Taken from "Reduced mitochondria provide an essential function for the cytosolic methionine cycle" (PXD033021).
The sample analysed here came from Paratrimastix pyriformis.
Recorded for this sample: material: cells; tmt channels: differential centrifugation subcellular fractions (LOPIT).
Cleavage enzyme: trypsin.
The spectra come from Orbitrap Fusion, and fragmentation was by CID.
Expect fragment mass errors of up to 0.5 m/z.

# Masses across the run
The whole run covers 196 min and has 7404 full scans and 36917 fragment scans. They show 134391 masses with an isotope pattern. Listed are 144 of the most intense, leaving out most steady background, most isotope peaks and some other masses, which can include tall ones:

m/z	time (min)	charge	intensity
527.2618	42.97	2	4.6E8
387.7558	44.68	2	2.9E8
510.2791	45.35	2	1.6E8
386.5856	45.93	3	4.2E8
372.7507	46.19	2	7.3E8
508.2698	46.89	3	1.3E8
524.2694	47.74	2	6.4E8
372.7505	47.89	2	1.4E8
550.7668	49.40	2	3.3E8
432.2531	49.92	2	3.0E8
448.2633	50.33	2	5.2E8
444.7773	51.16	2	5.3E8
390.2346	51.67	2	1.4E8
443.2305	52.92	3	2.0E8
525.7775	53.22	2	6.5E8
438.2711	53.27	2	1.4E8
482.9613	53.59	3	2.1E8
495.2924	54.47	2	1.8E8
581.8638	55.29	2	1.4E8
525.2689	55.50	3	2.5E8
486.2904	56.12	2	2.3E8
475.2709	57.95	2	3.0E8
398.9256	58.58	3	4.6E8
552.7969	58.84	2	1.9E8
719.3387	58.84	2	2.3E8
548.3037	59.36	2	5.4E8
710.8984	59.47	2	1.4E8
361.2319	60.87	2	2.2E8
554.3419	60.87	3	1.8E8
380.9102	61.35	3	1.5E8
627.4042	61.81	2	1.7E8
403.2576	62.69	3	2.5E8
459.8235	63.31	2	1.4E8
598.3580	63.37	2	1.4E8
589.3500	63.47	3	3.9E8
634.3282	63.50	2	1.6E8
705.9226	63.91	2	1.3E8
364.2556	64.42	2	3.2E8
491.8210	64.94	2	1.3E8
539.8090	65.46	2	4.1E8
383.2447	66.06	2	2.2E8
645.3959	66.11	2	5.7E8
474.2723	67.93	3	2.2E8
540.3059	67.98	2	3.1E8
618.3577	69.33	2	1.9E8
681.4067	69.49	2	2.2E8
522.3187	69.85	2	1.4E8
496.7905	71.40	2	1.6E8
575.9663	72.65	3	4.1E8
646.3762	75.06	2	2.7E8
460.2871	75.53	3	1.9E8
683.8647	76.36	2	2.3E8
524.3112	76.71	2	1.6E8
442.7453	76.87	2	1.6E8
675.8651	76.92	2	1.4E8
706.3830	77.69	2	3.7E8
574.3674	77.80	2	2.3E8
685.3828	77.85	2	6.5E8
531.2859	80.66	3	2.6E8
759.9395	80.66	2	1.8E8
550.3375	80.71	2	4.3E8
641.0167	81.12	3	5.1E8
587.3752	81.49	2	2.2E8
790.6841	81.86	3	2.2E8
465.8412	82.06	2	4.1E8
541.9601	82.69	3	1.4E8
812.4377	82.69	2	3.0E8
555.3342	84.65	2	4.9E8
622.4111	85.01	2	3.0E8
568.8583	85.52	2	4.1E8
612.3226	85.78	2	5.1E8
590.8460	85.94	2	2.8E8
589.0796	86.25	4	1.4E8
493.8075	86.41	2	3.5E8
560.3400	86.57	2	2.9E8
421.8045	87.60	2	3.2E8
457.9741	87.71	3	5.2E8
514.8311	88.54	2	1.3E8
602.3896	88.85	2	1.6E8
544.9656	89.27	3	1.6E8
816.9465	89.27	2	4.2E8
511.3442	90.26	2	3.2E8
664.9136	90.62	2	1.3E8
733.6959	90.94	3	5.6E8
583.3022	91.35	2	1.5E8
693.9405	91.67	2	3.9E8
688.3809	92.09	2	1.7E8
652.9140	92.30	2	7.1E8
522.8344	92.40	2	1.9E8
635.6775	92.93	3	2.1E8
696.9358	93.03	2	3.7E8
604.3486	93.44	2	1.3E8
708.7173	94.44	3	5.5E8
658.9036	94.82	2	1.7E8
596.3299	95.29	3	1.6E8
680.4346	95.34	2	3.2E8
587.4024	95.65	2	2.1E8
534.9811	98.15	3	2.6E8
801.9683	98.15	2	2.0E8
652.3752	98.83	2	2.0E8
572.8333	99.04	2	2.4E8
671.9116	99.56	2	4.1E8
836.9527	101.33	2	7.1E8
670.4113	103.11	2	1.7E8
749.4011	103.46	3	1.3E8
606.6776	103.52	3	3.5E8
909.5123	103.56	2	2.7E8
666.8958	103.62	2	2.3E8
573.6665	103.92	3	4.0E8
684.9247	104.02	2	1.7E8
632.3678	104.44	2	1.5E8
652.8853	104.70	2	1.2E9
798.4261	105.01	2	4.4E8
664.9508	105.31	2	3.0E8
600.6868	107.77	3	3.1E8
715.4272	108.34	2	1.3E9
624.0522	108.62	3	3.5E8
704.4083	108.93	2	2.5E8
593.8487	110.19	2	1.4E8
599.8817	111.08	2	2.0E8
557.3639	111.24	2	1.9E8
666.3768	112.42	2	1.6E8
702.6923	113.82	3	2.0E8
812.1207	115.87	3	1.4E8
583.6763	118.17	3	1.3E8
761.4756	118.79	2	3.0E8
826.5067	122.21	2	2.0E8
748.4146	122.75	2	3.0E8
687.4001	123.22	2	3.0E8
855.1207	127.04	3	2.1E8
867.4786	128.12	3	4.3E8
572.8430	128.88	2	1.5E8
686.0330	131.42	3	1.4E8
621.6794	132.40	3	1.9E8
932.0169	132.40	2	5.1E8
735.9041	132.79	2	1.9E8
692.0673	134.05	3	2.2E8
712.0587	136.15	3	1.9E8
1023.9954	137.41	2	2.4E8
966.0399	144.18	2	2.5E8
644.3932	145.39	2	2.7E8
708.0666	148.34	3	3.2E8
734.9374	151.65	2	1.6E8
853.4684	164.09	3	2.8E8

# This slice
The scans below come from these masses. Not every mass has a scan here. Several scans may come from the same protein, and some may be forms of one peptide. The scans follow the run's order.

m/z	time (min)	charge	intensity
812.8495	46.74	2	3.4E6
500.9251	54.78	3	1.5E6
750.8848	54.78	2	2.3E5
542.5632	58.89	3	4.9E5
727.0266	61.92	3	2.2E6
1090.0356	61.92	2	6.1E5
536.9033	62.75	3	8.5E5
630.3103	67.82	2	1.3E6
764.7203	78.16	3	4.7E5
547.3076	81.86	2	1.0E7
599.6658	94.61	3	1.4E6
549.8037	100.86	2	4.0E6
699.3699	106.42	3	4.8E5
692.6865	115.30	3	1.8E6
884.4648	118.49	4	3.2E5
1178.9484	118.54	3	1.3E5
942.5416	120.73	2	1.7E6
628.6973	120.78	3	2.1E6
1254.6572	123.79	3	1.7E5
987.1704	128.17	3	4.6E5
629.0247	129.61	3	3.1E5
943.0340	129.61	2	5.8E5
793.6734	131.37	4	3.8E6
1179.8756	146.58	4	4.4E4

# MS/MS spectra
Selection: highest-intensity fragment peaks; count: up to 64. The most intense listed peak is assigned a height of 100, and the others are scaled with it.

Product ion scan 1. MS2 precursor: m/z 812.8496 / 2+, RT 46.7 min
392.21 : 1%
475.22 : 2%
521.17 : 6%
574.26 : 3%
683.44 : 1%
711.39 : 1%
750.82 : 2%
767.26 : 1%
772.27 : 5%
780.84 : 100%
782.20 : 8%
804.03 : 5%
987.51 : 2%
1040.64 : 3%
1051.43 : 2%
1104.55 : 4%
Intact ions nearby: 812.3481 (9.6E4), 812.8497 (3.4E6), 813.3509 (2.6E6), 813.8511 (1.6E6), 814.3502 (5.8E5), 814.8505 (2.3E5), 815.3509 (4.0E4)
Ion assignments: 392.21 = y3, 521.17 = y4, 475.22 = b2, 574.26 = b3, 711.39 = b4, 1104.55 = b7, 804.03 = precursor-H2O++
Assignment: [TMT6plex]-NMVHM[Oxidation]MDEC[Carbamidomethyl]GR (moderate); alternatively [TMT6plex]-NMVHMM[Oxidation]DEC[Carbamidomethyl]GR (very low)
Localization is not certain.
Source protein: NAD(P) transhydrogenase, mitochondrial (PAPYR_8461, B0F474)

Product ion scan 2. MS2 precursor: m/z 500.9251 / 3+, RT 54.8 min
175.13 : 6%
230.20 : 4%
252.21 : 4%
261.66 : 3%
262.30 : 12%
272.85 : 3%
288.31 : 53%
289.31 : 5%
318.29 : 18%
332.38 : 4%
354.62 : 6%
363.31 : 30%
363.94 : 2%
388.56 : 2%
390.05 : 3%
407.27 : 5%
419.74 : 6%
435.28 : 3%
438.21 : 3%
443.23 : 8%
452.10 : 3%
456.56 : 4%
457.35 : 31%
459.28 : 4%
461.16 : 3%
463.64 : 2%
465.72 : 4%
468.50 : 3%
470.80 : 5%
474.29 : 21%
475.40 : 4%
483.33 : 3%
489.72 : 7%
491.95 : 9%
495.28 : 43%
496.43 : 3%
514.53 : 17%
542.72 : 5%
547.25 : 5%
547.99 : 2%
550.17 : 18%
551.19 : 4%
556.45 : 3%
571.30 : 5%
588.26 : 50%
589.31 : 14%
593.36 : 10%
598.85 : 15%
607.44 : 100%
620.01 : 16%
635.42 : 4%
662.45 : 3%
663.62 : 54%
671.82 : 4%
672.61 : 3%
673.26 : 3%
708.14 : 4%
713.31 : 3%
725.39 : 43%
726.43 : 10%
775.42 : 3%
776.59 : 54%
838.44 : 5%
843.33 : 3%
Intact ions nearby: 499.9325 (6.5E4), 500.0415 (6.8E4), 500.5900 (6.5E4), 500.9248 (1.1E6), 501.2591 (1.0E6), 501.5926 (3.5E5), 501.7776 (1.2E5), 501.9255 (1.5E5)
Ion assignments: 175.13 = y1, 288.31 = y2, 474.29 = y4, 588.26 = y5, 725.39 = y6, 363.31 = y6++, 838.44 = y7, 419.74 = y7++, 318.29 = y8+++, 556.45 = y9++, 550.17 = b2, 776.59 = b4, 457.35 = b5++, 514.53 = b6++, 607.44 = b8++, 635.42 = a3, 663.62 = b9++ or b3, 495.28 = precursor-H2O+++, 475.40 = y4 isotope, 551.19 = b2 isotope, 589.31 = y5 isotope, 726.43 = y6 isotope
Assignment: [TMT6plex]-C[Carbamidomethyl]C[Carbamidomethyl]IIHNGELR (very high)
Source protein: NAD(P) transhydrogenase, mitochondrial (PAPYR_8461, B0F474)

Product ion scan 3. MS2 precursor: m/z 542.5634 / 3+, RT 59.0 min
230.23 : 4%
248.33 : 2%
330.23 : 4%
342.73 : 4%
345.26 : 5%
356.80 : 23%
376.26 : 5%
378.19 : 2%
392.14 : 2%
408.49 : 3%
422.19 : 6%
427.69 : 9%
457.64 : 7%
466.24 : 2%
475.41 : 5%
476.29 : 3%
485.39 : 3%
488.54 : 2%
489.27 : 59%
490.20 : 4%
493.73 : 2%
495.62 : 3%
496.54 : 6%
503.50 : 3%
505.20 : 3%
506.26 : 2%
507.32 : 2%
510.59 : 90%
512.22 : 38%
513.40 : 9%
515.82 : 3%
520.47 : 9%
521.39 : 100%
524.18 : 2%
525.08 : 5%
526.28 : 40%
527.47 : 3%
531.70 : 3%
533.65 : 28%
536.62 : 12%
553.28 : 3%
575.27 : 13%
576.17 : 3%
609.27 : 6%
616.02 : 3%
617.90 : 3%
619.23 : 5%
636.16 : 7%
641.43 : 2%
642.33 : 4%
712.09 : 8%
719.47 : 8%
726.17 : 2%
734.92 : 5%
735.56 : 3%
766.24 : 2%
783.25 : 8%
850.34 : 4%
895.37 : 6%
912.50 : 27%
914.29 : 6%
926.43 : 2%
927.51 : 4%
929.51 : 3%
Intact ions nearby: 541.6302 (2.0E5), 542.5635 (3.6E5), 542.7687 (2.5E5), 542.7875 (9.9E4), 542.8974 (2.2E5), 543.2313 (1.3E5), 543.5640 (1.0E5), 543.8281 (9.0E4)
Ion assignments: 521.39 = y4, 636.16 = y5, 783.25 = y6, 914.29 = y7, 457.64 = y7++, 526.28 = y8++, 345.26 = b1, 575.27 = b3, 356.80 = b4++, 553.28 = b7++, 536.62 = precursor-H2O+++, 576.17 = b3 isotope
Assignment: [TMT6plex]-N[Deamidated]MVHMM[Oxidation]DEC[Carbamidomethyl]GR (very high)
Source protein: NAD(P) transhydrogenase, mitochondrial (PAPYR_8461, B0F474)

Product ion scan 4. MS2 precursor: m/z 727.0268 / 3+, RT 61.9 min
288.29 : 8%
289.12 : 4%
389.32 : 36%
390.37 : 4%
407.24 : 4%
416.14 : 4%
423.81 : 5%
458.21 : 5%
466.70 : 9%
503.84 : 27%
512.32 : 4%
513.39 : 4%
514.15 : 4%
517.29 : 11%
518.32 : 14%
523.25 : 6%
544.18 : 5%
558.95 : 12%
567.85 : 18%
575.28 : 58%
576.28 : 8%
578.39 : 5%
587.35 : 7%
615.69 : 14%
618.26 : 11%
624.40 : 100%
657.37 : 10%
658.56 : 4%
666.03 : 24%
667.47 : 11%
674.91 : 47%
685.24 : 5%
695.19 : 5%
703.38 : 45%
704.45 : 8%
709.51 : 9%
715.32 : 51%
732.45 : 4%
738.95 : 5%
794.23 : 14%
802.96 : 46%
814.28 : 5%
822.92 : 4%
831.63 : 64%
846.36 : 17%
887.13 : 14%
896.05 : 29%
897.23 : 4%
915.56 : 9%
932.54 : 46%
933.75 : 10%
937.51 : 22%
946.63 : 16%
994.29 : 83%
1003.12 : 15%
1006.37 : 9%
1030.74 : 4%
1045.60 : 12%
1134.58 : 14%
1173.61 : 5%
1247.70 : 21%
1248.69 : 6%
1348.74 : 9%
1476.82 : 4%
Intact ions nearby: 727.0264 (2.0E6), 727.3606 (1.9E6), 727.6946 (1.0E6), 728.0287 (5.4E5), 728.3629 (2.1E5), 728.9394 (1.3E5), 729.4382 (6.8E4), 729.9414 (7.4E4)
Ion assignments: 389.32 = y3, 518.32 = y4, 575.28 = y5, 703.38 = y6, 932.54 = y8, 466.70 = y8++, 1045.60 = y9, 523.25 = y9++, 1173.61 = y10, 587.35 = y10++, 667.47 = y11++, 517.29 = b3, 618.26 = b4, 732.45 = b6, 846.36 = b7, 1006.37 = b8, 503.84 = b8++, 1134.58 = b9, 567.85 = b9++, 1247.70 = b10, 624.40 = b10++, 1348.74 = b11, 674.91 = b11++, 1476.82 = b12, 738.95 = b12++, 802.96 = b13++, 896.05 = b15++, 946.63 = b16++, 1003.12 = b17++, 915.56 = y8-NH3, 578.39 = y10-H2O++, 657.37 = b5-H2O, 558.95 = b9-H2O++, 666.03 = b11-H2O++, 887.13 = b15-H2O++, 937.51 = b16-H2O++, 994.29 = b17-H2O++, 831.63 = b14++ or y7, 390.37 = y3 isotope, 576.28 = y5 isotope, 658.56 = b5-H2O isotope, 1248.69 = b10 isotope
Assignment: [TMT6plex]-ASETGGNC[Carbamidomethyl]QLTQQGETIR (very high)
Source protein: NAD(P) transhydrogenase, mitochondrial (PAPYR_8461, B0F474)

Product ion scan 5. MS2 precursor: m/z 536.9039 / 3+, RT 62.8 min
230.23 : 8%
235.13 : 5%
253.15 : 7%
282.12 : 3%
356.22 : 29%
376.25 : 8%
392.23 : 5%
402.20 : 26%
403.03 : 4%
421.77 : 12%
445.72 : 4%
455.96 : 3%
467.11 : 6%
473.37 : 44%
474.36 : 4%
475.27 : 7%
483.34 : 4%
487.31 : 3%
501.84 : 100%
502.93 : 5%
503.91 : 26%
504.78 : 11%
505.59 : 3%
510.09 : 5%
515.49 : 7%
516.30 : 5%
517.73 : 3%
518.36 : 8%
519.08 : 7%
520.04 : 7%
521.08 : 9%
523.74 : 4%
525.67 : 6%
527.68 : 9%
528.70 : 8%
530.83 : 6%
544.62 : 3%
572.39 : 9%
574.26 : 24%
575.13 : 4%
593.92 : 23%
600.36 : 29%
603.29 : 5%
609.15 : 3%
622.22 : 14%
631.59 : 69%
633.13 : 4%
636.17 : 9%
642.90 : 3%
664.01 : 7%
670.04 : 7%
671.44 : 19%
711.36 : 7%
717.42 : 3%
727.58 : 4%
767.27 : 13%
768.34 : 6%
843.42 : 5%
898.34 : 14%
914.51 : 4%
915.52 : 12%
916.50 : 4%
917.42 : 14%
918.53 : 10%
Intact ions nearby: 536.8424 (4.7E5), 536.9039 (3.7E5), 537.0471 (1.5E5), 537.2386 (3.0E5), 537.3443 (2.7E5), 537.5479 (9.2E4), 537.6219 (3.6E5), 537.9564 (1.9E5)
Ion assignments: 392.23 = y3, 521.08 = y4, 636.17 = y5, 767.27 = y6, 898.34 = y7, 518.36 = y8++, 475.27 = b2, 574.26 = b3, 711.36 = b4, 356.22 = b4++, 421.77 = b5++, 487.31 = b6++, 600.36 = b8-H2O++, 575.13 = b3 isotope, 768.34 = y6 isotope
Assignment: [TMT6plex]-NMVHMMDEC[Carbamidomethyl]GR (very high)
Source protein: NAD(P) transhydrogenase, mitochondrial (PAPYR_8461, B0F474)

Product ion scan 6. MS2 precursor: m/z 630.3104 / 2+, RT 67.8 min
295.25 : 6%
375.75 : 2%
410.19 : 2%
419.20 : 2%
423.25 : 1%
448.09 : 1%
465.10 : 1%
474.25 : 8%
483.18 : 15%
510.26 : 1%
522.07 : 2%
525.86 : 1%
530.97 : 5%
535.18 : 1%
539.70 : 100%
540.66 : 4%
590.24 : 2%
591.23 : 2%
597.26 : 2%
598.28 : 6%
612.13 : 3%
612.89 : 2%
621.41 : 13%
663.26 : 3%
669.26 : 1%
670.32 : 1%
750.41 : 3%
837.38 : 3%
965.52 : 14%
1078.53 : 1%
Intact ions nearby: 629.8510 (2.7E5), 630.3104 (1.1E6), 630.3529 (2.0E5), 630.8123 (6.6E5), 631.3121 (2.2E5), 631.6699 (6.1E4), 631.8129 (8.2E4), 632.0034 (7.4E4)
Ion assignments: 295.25 = y2, 423.25 = y3, 663.26 = b4, 750.41 = b5, 837.38 = b6, 965.52 = b7, 1078.53 = b8, 621.41 = precursor-H2O++
Assignment: [TMT6plex]-M[Oxidation]ASQSSQLY (very high)
Source protein: NAD(P) transhydrogenase, mitochondrial (PAPYR_8461, B0F474)

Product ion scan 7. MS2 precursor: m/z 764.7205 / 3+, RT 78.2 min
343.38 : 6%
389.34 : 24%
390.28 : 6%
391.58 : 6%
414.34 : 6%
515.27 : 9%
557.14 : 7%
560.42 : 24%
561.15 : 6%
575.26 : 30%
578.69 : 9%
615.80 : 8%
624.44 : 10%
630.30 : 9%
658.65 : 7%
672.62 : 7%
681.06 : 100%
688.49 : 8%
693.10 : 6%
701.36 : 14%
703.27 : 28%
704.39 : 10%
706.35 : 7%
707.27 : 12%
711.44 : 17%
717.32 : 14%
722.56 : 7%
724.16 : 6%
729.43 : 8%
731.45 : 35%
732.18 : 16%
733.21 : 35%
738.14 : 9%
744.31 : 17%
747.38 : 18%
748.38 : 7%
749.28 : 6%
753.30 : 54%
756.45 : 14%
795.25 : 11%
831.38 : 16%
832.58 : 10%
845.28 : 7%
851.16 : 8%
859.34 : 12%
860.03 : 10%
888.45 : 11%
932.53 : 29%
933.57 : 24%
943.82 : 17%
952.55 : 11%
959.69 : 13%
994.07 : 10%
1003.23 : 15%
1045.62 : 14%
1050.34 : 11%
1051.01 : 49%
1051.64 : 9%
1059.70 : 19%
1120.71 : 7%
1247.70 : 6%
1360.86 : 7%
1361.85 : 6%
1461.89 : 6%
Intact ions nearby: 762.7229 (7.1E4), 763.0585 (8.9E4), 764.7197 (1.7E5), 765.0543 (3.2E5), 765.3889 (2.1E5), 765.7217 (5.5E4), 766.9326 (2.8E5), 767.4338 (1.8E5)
Compared with scan 4, this peptide measures about 113.08 Da heavier. Shared peaks include that scan's y3, y5, y6, y8 and y9. Moved by the same mass, divided by the ion's charge: that scan's b3 to 630.30 (b4 here), b7 to 959.69 (b8 here), b8++ to 560.42 (b9++ here), b9 to 1247.70 (b10 here), b9++ to 624.44 (b10++ here).
Ion assignments: 389.34 = y3, 575.26 = y5, 703.27 = y6, 831.38 = y7, 932.53 = y8, 1045.62 = y9, 753.30 = y13++, 343.38 = b1, 414.34 = b2, 630.30 = b4, 959.69 = b8, 560.42 = b9++, 1247.70 = b10, 624.44 = b10++, 1360.86 = b11, 681.06 = b11++, 1461.89 = b12, 795.25 = b13++, 859.34 = b14++, 952.55 = b16++, 1003.23 = b17++, 1059.70 = b18++, 722.56 = b12-H2O++, 994.07 = b17-H2O++, 1051.01 = b18-H2O++, 731.45 = b5 or b12++, 390.28 = y3 isotope, 704.39 = y6 isotope, 1361.85 = b11 isotope
Assignment: [TMT6plex]-LASETGGNC[Carbamidomethyl]QLTQQGETIR (very high)
Source protein: NAD(P) transhydrogenase, mitochondrial (PAPYR_8461, B0F474)

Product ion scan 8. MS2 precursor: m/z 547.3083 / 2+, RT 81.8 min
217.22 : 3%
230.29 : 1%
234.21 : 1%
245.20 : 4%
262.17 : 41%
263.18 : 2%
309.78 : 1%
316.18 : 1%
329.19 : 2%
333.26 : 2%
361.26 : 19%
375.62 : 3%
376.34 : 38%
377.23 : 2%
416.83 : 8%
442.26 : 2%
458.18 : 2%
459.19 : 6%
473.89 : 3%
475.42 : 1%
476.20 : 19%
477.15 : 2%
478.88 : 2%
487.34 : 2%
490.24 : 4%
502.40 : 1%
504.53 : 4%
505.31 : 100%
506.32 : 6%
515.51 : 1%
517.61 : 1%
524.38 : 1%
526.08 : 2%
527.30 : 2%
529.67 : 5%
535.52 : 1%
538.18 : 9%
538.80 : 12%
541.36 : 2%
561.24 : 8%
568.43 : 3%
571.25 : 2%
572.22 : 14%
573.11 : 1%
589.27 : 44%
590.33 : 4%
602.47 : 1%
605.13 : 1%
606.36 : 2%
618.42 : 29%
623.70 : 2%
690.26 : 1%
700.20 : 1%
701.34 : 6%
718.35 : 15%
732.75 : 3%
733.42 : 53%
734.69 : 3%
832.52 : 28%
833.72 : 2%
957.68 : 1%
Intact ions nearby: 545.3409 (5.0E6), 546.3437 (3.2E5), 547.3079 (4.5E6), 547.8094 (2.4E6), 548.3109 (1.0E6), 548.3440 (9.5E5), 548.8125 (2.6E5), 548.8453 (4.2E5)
Ion assignments: 376.34 = y1, 505.31 = y2, 618.42 = y3, 733.42 = y4, 832.52 = y5, 416.83 = y5++, 473.89 = y6++, 262.17 = b2, 361.26 = b3, 476.20 = b4, 589.27 = b5, 718.35 = b6, 245.20 = b2-NH3, 459.19 = b4-NH3, 571.25 = b5-H2O, 572.22 = b5-NH3, 701.34 = b6-NH3, 333.26 = a3, 561.24 = a5, 538.18 = precursor-H2O++, 377.23 = y1 isotope, 477.15 = b4 isotope, 506.32 = y2 isotope, 573.11 = b5-NH3 isotope, 590.33 = b5 isotope
Assignment: FNVDIEK[TMT6plex] (very high)
Source protein: NAD(P) transhydrogenase, mitochondrial (PAPYR_8461, B0F474)

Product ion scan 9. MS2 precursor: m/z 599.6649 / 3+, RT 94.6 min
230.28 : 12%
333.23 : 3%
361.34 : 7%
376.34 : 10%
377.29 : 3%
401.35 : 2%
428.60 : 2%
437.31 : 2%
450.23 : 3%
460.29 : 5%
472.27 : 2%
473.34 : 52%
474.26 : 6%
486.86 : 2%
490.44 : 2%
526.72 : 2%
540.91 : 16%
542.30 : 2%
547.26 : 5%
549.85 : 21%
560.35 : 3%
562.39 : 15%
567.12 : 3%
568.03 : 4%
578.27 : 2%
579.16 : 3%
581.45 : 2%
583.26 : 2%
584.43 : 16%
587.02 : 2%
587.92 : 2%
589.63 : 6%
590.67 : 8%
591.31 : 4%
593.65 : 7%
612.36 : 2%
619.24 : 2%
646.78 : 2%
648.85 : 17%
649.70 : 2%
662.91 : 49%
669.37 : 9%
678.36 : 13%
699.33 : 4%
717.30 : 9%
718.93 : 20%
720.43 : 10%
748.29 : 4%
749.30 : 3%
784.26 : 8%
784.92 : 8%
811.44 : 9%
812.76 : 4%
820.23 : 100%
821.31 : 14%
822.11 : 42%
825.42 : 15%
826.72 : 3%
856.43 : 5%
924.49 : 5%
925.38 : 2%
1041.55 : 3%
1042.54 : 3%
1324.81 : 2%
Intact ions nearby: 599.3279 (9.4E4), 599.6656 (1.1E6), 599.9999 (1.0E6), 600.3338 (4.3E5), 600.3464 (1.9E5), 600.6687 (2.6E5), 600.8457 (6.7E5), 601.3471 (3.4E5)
Ion assignments: 376.34 = y1, 473.34 = y2, 717.30 = y4, 437.31 = y5++, 486.86 = y6++, 560.35 = y7++, 669.37 = y9++, 718.93 = y10++, 361.34 = b1, 460.29 = b2, 547.26 = b3, 678.36 = b4, 825.42 = b5, 924.49 = b6, 540.91 = b7++, 1324.81 = b9, 662.91 = b9++, 584.43 = y3-H2O, 699.33 = y4-H2O, 856.43 = y5-NH3, 333.23 = a1, 377.29 = y1 isotope, 474.26 = y2 isotope, 925.38 = b6 isotope
Assignment: [TMT6plex]-MVSMFVRDEPK[TMT6plex] (very high)
Source protein: NAD(P) transhydrogenase, mitochondrial (PAPYR_8461, B0F474)

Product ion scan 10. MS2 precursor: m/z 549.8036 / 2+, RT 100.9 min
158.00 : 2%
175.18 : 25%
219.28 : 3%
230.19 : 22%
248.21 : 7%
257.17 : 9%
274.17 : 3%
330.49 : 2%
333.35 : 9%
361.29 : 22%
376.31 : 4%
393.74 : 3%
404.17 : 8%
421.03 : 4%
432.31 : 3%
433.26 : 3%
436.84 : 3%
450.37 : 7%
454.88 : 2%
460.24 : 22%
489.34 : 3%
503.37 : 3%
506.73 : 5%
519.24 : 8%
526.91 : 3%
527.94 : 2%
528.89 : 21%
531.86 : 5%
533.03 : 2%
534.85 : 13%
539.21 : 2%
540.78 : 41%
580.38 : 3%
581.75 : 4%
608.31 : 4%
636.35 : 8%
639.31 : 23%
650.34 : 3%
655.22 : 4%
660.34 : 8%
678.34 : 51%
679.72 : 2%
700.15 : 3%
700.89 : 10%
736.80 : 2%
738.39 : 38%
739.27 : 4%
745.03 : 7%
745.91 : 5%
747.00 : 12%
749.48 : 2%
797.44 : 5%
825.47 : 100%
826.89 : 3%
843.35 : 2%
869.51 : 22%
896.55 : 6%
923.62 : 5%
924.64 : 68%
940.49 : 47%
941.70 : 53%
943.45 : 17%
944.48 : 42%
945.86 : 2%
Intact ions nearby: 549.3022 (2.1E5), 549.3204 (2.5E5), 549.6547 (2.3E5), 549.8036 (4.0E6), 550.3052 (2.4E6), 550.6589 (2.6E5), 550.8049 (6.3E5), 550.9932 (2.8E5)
Against scan 9, this peptide measures about 698.38 Da lighter. Shared peaks include scan 9's b1, b2, b4, b5 and b6.
Ion assignments: 175.18 = y1, 274.17 = y2, 639.31 = y5, 738.39 = y6, 361.29 = b1, 460.24 = b2, 678.34 = b4, 825.47 = b5, 924.64 = b6, 257.17 = y2-NH3, 404.17 = y3-NH3, 660.34 = b4-H2O, 333.35 = a1, 432.31 = a2, 519.24 = a3, 650.34 = a4, 797.44 = a5, 896.55 = a6, 540.78 = precursor-H2O++, 739.27 = y6 isotope
Assignment: [TMT6plex]-MVSMFVR (high)
Source protein: NAD(P) transhydrogenase, mitochondrial (PAPYR_8461, B0F474)

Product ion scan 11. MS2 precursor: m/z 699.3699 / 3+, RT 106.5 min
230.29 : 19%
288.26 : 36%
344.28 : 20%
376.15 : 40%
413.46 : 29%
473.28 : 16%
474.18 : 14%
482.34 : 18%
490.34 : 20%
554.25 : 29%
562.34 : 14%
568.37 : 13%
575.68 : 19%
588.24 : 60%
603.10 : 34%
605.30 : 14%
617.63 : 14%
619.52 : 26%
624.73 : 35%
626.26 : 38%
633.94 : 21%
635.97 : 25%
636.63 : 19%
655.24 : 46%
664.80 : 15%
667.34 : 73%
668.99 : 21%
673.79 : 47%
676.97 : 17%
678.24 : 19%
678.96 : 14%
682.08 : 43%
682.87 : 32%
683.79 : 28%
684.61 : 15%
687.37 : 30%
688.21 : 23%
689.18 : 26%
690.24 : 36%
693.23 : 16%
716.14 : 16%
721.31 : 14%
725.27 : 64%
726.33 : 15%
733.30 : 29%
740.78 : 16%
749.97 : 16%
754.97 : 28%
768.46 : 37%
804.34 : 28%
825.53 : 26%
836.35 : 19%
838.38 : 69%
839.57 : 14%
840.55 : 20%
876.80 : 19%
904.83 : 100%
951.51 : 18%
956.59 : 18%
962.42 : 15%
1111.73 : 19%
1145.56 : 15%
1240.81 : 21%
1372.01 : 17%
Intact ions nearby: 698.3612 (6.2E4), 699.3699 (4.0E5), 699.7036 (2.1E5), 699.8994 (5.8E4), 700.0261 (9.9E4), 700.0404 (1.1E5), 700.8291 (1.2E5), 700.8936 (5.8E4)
Against scan 2, the neutral mass is about 595.33 Da heavier. Shared peaks include that scan's y2, y4, y5, y6 and y7. Moved by the same mass, divided by the ion's charge: that scan's b2 to 1145.56 (b8 here), b5++ to 754.97 (b11++ here), b8++ to 904.83 (b14++ here).
Ion assignments: 288.26 = y2, 474.18 = y4, 588.24 = y5, 725.27 = y6, 838.38 = y7, 951.51 = y8, 636.63 = y10++, 664.80 = y11++, 721.31 = y12++, 876.80 = y15++, 344.28 = b1, 554.25 = b3, 655.24 = b4, 768.46 = b5, 825.53 = b6, 1145.56 = b8, 754.97 = b11++, 840.55 = b13++, 904.83 = b14++, 726.33 = y6 isotope, 839.57 = y7 isotope
Assignment: [TMT6plex]-NPITIGC[Carbamidomethyl]C[Carbamidomethyl]IIHNGELR (very high)
Source protein: NAD(P) transhydrogenase, mitochondrial (PAPYR_8461, B0F474)

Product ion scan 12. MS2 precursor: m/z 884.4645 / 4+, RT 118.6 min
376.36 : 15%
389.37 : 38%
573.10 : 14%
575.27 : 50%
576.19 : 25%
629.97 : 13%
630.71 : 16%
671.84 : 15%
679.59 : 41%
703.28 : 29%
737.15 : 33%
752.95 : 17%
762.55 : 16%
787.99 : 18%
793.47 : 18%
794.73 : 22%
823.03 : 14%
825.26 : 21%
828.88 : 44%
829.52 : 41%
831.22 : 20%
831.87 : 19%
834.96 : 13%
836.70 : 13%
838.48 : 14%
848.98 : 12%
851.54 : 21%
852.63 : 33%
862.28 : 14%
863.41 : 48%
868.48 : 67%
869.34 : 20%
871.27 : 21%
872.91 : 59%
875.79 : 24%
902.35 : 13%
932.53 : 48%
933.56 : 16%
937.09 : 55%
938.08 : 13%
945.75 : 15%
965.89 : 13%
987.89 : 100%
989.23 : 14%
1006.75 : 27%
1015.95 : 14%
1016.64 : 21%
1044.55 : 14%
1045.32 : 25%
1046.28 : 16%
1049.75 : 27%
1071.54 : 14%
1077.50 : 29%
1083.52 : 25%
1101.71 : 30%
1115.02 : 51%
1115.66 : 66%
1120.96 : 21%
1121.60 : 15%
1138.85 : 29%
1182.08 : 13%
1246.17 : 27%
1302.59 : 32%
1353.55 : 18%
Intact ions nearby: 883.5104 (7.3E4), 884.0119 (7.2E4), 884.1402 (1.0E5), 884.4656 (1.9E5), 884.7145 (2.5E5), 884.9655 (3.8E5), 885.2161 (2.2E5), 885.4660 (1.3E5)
Relative to scan 7, the neutral mass is about 1242.69 Da heavier. The peaks in common include scan 7's y3, y5, y6, y7, y8 and y13++. Moved by the same mass, divided by the ion's charge: scan 7's b9++ to 1182.08 (b19++ here), b11++ to 1302.59 (b21++ here).
Ion assignments: 389.37 = y3, 575.27 = y5, 703.28 = y6, 831.22 = y7, 932.53 = y8, 752.95 = y13++, 831.87 = y15++, 902.35 = b4, 629.97 = b8++, 679.59 = b9++, 737.15 = b10++, 793.47 = b11++, 828.88 = b12++, 872.91 = b13++, 937.09 = b14++, 987.89 = b15++, 1015.95 = b16++, 1044.55 = b17++, 1101.71 = b18++, 1182.08 = b19++, 1302.59 = b21++, 576.19 = y5 isotope, 933.56 = y8 isotope
Assignment: [TMT6plex]-SMK[TMT6plex]PGSVIVDLASETGGNC[Carbamidomethyl]QLTQQGETIR (very high)
Source protein: NAD(P) transhydrogenase, mitochondrial (PAPYR_8461, B0F474)

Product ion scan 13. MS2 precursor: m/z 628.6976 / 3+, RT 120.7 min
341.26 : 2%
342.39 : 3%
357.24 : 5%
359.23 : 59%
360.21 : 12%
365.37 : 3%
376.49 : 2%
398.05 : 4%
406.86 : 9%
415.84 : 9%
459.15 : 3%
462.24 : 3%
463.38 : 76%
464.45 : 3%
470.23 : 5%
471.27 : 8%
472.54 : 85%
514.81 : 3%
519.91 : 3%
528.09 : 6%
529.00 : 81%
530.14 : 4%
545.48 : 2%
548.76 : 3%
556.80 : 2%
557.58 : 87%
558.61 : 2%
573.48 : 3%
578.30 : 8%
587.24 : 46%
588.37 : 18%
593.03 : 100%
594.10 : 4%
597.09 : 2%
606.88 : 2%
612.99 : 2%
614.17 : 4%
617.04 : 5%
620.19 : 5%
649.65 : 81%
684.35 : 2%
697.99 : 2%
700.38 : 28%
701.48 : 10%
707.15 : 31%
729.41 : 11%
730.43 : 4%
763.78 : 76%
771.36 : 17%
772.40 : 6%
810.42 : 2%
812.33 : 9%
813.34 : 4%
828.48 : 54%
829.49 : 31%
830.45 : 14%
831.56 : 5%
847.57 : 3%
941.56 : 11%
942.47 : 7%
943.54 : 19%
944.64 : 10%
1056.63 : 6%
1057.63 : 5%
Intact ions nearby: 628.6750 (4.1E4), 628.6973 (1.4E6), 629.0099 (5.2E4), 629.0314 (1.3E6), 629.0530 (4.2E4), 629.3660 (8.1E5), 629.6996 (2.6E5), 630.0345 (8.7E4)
Ion assignments: 359.23 = y3, 587.24 = y5, 700.38 = y6, 771.36 = y7, 828.48 = y8, 941.56 = y9, 471.27 = y9++, 578.30 = y11++, 729.41 = b5, 415.84 = b6++, 943.54 = b7, 1056.63 = b8, 529.00 = b8++, 557.58 = b9++, 593.03 = b10++, 649.65 = b11++, 707.15 = b12++, 763.78 = b13++, 341.26 = y3-H2O, 810.42 = y8-H2O, 812.33 = b14++ or b6-H2O, 360.21 = y3 isotope, 588.37 = y5 isotope, 701.48 = y6 isotope, 730.43 = b5 isotope, 772.40 = y7 isotope, 829.49 = y8 isotope, 942.47 = y9 isotope, 944.64 = b7 isotope, 1057.63 = b8 isotope
Assignment: [TMT6plex]-TQNGVTIIGAIDLPSR (very high)
Source protein: NAD(P) transhydrogenase, mitochondrial (PAPYR_8461, B0F474)

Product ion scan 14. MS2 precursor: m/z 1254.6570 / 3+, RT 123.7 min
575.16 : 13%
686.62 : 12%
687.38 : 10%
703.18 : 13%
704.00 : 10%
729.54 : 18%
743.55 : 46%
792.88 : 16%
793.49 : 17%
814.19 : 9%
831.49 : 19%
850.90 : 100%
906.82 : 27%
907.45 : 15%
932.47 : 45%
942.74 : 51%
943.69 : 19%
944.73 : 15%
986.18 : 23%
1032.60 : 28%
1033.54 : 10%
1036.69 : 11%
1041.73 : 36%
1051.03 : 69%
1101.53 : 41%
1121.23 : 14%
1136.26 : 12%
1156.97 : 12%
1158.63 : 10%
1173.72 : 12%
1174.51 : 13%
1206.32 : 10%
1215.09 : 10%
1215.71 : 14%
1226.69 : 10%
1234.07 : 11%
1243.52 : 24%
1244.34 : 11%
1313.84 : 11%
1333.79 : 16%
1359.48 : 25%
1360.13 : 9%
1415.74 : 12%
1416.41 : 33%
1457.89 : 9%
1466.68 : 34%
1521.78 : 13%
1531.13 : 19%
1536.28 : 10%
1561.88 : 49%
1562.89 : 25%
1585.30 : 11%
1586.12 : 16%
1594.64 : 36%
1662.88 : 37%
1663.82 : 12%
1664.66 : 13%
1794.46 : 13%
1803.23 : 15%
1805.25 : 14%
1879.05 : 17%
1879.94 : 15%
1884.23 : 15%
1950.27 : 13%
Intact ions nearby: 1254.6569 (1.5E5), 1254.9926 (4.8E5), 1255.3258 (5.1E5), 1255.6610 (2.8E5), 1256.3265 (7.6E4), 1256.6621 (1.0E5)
Compared with scan 12, the neutral mass is about 227.12 Da heavier. Shared peaks include that scan's y5, y7 and y8. Moved by the same mass, divided by the ion's charge: scan 12's b8++ to 743.55 (b10++ here), b10++ to 850.90 (b12++ here), b11++ to 907.45 (b13++ here), b12++ to 942.74 (b14++ here), b13++ to 986.18 (b15++ here).
Ion assignments: 575.16 = y5, 831.49 = y7, 932.47 = y8, 1173.72 = y10, 1333.79 = y11, 1561.88 = y14, 1662.88 = y15, 1879.05 = y17, 743.55 = b10++, 850.90 = b12++, 907.45 = b13++, 1884.23 = b14, 942.74 = b14++, 986.18 = b15++, 1051.03 = b16++, 1101.53 = b17++, 1215.09 = b20++, 1359.48 = b22++, 1415.74 = b23++, 1466.68 = b24++, 1594.64 = b26++, 1794.46 = b30++, 1041.73 = b16-H2O++, 1206.32 = b20-H2O++, 1562.89 = y14 isotope, 1663.82 = y15 isotope, 1879.94 = y17 isotope
Assignment: [TMT6plex]-VQSMK[TMT6plex]PGSVIVDLASETGGNC[Carbamidomethyl]QLTQQGETIR (very high)
Source protein: NAD(P) transhydrogenase, mitochondrial (PAPYR_8461, B0F474)

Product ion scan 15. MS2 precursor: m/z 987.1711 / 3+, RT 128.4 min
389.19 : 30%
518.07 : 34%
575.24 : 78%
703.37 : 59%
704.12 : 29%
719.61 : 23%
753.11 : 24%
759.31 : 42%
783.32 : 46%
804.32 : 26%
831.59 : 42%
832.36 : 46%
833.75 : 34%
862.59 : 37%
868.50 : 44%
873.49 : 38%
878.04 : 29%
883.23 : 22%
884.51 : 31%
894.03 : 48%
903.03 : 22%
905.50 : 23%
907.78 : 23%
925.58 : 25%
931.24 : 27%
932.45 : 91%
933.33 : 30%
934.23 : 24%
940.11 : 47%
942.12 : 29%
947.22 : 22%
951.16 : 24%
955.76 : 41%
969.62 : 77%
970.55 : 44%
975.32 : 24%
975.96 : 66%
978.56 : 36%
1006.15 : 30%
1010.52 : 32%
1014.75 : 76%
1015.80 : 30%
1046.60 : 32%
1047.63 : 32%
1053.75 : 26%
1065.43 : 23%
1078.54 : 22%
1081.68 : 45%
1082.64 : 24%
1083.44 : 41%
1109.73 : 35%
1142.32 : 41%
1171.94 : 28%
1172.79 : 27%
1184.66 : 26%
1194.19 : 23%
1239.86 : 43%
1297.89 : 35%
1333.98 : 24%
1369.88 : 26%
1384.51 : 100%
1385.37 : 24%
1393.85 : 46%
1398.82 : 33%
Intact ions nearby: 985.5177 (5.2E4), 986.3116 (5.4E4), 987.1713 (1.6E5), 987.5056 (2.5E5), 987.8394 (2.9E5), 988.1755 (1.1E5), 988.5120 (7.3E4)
Relative to scan 12, this peptide measures about 575.34 Da lighter. The peaks in common include scan 12's y3, y5, y6, y7, y8, y13++ and y15++. Moved by the same mass, divided by the ion's charge: that scan's b19++ to 894.03 (b16++ here), b21++ to 1014.75 (b18++ here).
Ion assignments: 389.19 = y3, 518.07 = y4, 575.24 = y5, 703.37 = y6, 831.59 = y7, 932.45 = y8, 753.11 = y13++, 832.36 = y15++, 940.11 = y17++, 975.32 = y18++, 1010.52 = b8, 1081.68 = b9, 1297.89 = b11, 1398.82 = b12, 894.03 = b16++, 1014.75 = b18++, 1065.43 = b19++, 719.61 = b13-H2O++, 1053.75 = a9, 933.33 = y8 isotope, 1082.64 = b9 isotope
Assignment: [TMT6plex]-PGSVIVDLASETGGNC[Carbamidomethyl]QLTQQGETIR (high)
Source protein: NAD(P) transhydrogenase, mitochondrial (PAPYR_8461, B0F474)

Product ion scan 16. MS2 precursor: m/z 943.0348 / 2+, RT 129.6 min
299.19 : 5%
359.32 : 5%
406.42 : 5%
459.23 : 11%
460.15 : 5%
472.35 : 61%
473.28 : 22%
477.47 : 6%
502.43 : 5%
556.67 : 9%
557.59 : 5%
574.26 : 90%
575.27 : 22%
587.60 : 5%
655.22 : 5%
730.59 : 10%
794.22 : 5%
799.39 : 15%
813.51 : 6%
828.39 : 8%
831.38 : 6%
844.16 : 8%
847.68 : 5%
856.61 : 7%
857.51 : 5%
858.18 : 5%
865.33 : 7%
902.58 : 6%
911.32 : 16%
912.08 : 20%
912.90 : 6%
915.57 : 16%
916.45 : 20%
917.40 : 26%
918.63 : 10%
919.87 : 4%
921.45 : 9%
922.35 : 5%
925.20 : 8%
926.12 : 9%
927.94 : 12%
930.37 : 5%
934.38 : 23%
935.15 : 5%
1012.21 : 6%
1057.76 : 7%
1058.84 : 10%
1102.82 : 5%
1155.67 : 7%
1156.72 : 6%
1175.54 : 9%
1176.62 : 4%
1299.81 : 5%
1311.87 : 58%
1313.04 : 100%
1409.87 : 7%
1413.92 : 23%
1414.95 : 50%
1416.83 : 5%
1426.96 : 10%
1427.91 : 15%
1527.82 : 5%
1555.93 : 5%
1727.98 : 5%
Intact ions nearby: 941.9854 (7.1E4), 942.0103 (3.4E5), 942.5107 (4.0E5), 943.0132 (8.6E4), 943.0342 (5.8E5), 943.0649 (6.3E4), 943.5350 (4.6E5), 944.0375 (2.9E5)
Against scan 13, this peptide measures about 0.98 Da heavier. The peaks in common include scan 13's y3, y5 and y8.
Ion assignments: 359.32 = y3, 472.35 = y4, 587.60 = y5, 828.39 = y8, 1155.67 = y11, 1311.87 = y13, 1426.96 = y14, 459.23 = b2, 574.26 = b3, 730.59 = b5, 831.38 = b6, 1057.76 = b8, 1413.92 = b12, 1409.87 = y14-NH3, 813.51 = b6-H2O, 916.45 = a7, 934.38 = precursor-H2O++, 473.28 = y4 isotope, 575.27 = b3 isotope, 1156.72 = y11 isotope
Assignment: [TMT6plex]-TQN[Deamidated]GVTIIGAIDLPSR (very high)
Source protein: NAD(P) transhydrogenase, mitochondrial (PAPYR_8461, B0F474)

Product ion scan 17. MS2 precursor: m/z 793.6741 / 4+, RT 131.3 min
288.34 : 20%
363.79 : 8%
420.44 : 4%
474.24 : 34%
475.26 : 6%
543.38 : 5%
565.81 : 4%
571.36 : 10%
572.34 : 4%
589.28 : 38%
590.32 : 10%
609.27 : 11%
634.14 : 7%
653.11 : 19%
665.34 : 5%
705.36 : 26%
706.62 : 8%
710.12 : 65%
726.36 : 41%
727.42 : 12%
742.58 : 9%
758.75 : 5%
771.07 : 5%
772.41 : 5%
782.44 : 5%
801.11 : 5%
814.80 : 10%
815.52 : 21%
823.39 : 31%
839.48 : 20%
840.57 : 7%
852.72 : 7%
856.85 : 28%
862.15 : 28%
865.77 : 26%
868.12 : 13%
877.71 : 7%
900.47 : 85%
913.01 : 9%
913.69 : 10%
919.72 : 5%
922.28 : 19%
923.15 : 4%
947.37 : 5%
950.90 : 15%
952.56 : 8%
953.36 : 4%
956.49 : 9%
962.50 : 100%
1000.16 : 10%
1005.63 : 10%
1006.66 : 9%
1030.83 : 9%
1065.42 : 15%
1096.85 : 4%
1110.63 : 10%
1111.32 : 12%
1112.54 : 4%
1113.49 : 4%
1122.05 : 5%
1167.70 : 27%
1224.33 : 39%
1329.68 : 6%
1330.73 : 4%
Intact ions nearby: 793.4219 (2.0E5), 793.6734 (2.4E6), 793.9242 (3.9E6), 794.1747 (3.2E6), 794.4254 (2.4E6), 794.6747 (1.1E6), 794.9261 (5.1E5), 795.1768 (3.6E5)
Against scan 2, the neutral mass is about 1670.91 Da heavier. Recurring here: that scan's y2, y4 and y6++.
Ion assignments: 288.34 = y2, 474.24 = y4, 589.28 = y5, 726.36 = y6, 363.79 = y6++, 839.48 = y7, 420.44 = y7++, 952.56 = y8, 1329.68 = y11, 665.34 = y11++, 772.41 = y13++, 877.71 = y15++, 742.58 = y17+++, 823.39 = y19+++, 705.36 = b4, 947.37 = b6, 653.11 = b7++, 710.12 = b8++, 865.77 = b11++, 922.28 = b12++, 950.90 = b13++, 1030.83 = b14++, 1110.63 = b15++, 900.47 = b19+++, 962.50 = b21+++, 1000.16 = b22+++, 571.36 = y5-H2O, 913.01 = b12-H2O++, 475.26 = y4 isotope, 727.42 = y6 isotope, 840.57 = y7 isotope, 1330.73 = y11 isotope
Assignment: [TMT6plex]-FNVDIEK[TMT6plex]NPITIGC[Carbamidomethyl]C[Carbamidomethyl]IIHN[Deamidated]GELR (high)
Source protein: NAD(P) transhydrogenase, mitochondrial (PAPYR_8461, B0F474)

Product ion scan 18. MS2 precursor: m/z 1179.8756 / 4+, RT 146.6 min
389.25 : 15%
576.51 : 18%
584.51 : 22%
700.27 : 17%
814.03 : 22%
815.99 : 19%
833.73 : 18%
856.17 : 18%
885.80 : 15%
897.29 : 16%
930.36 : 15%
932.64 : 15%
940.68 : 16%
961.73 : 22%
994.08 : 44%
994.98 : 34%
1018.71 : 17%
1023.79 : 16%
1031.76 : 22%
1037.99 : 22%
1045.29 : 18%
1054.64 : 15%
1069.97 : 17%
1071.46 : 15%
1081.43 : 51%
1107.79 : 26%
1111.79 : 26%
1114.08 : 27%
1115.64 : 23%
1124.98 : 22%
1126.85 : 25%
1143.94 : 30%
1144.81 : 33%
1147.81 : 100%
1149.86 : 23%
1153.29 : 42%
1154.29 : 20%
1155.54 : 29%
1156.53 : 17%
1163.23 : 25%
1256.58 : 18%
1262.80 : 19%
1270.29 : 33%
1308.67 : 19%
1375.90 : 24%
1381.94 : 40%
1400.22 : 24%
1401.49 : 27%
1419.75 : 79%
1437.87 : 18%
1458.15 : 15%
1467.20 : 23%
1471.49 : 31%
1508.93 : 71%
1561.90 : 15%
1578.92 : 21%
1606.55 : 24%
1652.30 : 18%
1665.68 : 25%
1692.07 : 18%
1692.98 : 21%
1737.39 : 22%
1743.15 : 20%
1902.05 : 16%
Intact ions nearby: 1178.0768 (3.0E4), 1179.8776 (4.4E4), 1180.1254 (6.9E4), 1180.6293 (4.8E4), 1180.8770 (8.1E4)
Ion assignments: none made
Assignment: none found

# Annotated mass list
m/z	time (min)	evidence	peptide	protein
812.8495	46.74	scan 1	[TMT6plex]-NMVHM[Oxidation]MDEC[Carbamidomethyl]GR (site uncertain)	NAD(P) transhydrogenase, mitochondrial (B0F474)
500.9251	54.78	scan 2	[TMT6plex]-C[Carbamidomethyl]C[Carbamidomethyl]IIHNGELR	NAD(P) transhydrogenase, mitochondrial (B0F474)
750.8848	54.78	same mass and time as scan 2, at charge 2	[TMT6plex]-C[Carbamidomethyl]C[Carbamidomethyl]IIHNGELR	NAD(P) transhydrogenase, mitochondrial (B0F474)
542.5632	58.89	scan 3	[TMT6plex]-N[Deamidated]MVHMM[Oxidation]DEC[Carbamidomethyl]GR	NAD(P) transhydrogenase, mitochondrial (B0F474)
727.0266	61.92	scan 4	[TMT6plex]-ASETGGNC[Carbamidomethyl]QLTQQGETIR	NAD(P) transhydrogenase, mitochondrial (B0F474)
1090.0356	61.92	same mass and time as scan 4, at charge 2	[TMT6plex]-ASETGGNC[Carbamidomethyl]QLTQQGETIR	NAD(P) transhydrogenase, mitochondrial (B0F474)
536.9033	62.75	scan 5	[TMT6plex]-NMVHMMDEC[Carbamidomethyl]GR	NAD(P) transhydrogenase, mitochondrial (B0F474)
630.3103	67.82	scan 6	[TMT6plex]-M[Oxidation]ASQSSQLY	NAD(P) transhydrogenase, mitochondrial (B0F474)
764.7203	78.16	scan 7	[TMT6plex]-LASETGGNC[Carbamidomethyl]QLTQQGETIR	NAD(P) transhydrogenase, mitochondrial (B0F474)
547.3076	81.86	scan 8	FNVDIEK[TMT6plex]	NAD(P) transhydrogenase, mitochondrial (B0F474)
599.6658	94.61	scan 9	[TMT6plex]-MVSMFVRDEPK[TMT6plex]	NAD(P) transhydrogenase, mitochondrial (B0F474)
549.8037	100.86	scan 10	[TMT6plex]-MVSMFVR	NAD(P) transhydrogenase, mitochondrial (B0F474)
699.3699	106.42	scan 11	[TMT6plex]-NPITIGC[Carbamidomethyl]C[Carbamidomethyl]IIHNGELR	NAD(P) transhydrogenase, mitochondrial (B0F474)
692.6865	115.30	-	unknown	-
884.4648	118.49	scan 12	[TMT6plex]-SMK[TMT6plex]PGSVIVDLASETGGNC[Carbamidomethyl]QLTQQGETIR	NAD(P) transhydrogenase, mitochondrial (B0F474)
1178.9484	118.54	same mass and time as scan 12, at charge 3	[TMT6plex]-SMK[TMT6plex]PGSVIVDLASETGGNC[Carbamidomethyl]QLTQQGETIR	NAD(P) transhydrogenase, mitochondrial (B0F474)
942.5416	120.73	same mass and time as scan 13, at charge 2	[TMT6plex]-TQNGVTIIGAIDLPSR	NAD(P) transhydrogenase, mitochondrial (B0F474)
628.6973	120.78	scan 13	[TMT6plex]-TQNGVTIIGAIDLPSR	NAD(P) transhydrogenase, mitochondrial (B0F474)
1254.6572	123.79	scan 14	[TMT6plex]-VQSMK[TMT6plex]PGSVIVDLASETGGNC[Carbamidomethyl]QLTQQGETIR	NAD(P) transhydrogenase, mitochondrial (B0F474)
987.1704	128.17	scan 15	[TMT6plex]-PGSVIVDLASETGGNC[Carbamidomethyl]QLTQQGETIR	NAD(P) transhydrogenase, mitochondrial (B0F474)
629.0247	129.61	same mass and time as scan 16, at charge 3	[TMT6plex]-TQN[Deamidated]GVTIIGAIDLPSR	NAD(P) transhydrogenase, mitochondrial (B0F474)
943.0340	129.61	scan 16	[TMT6plex]-TQN[Deamidated]GVTIIGAIDLPSR	NAD(P) transhydrogenase, mitochondrial (B0F474)
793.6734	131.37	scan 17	[TMT6plex]-FNVDIEK[TMT6plex]NPITIGC[Carbamidomethyl]C[Carbamidomethyl]IIHN[Deamidated]GELR	NAD(P) transhydrogenase, mitochondrial (B0F474)
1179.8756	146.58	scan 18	unknown	-

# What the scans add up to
- Scans 1, 2, 3, 4, 5, 6, 7, 8, 9, 10, 11, 12, 13, 14, 15, 16 and 17: 14 peptides of NAD(P) transhydrogenase, mitochondrial (PAPYR_8461, B0F474). These scans cover residues 813-868, 871-881, 885-907 and 1130-1140 of its 1151 residues.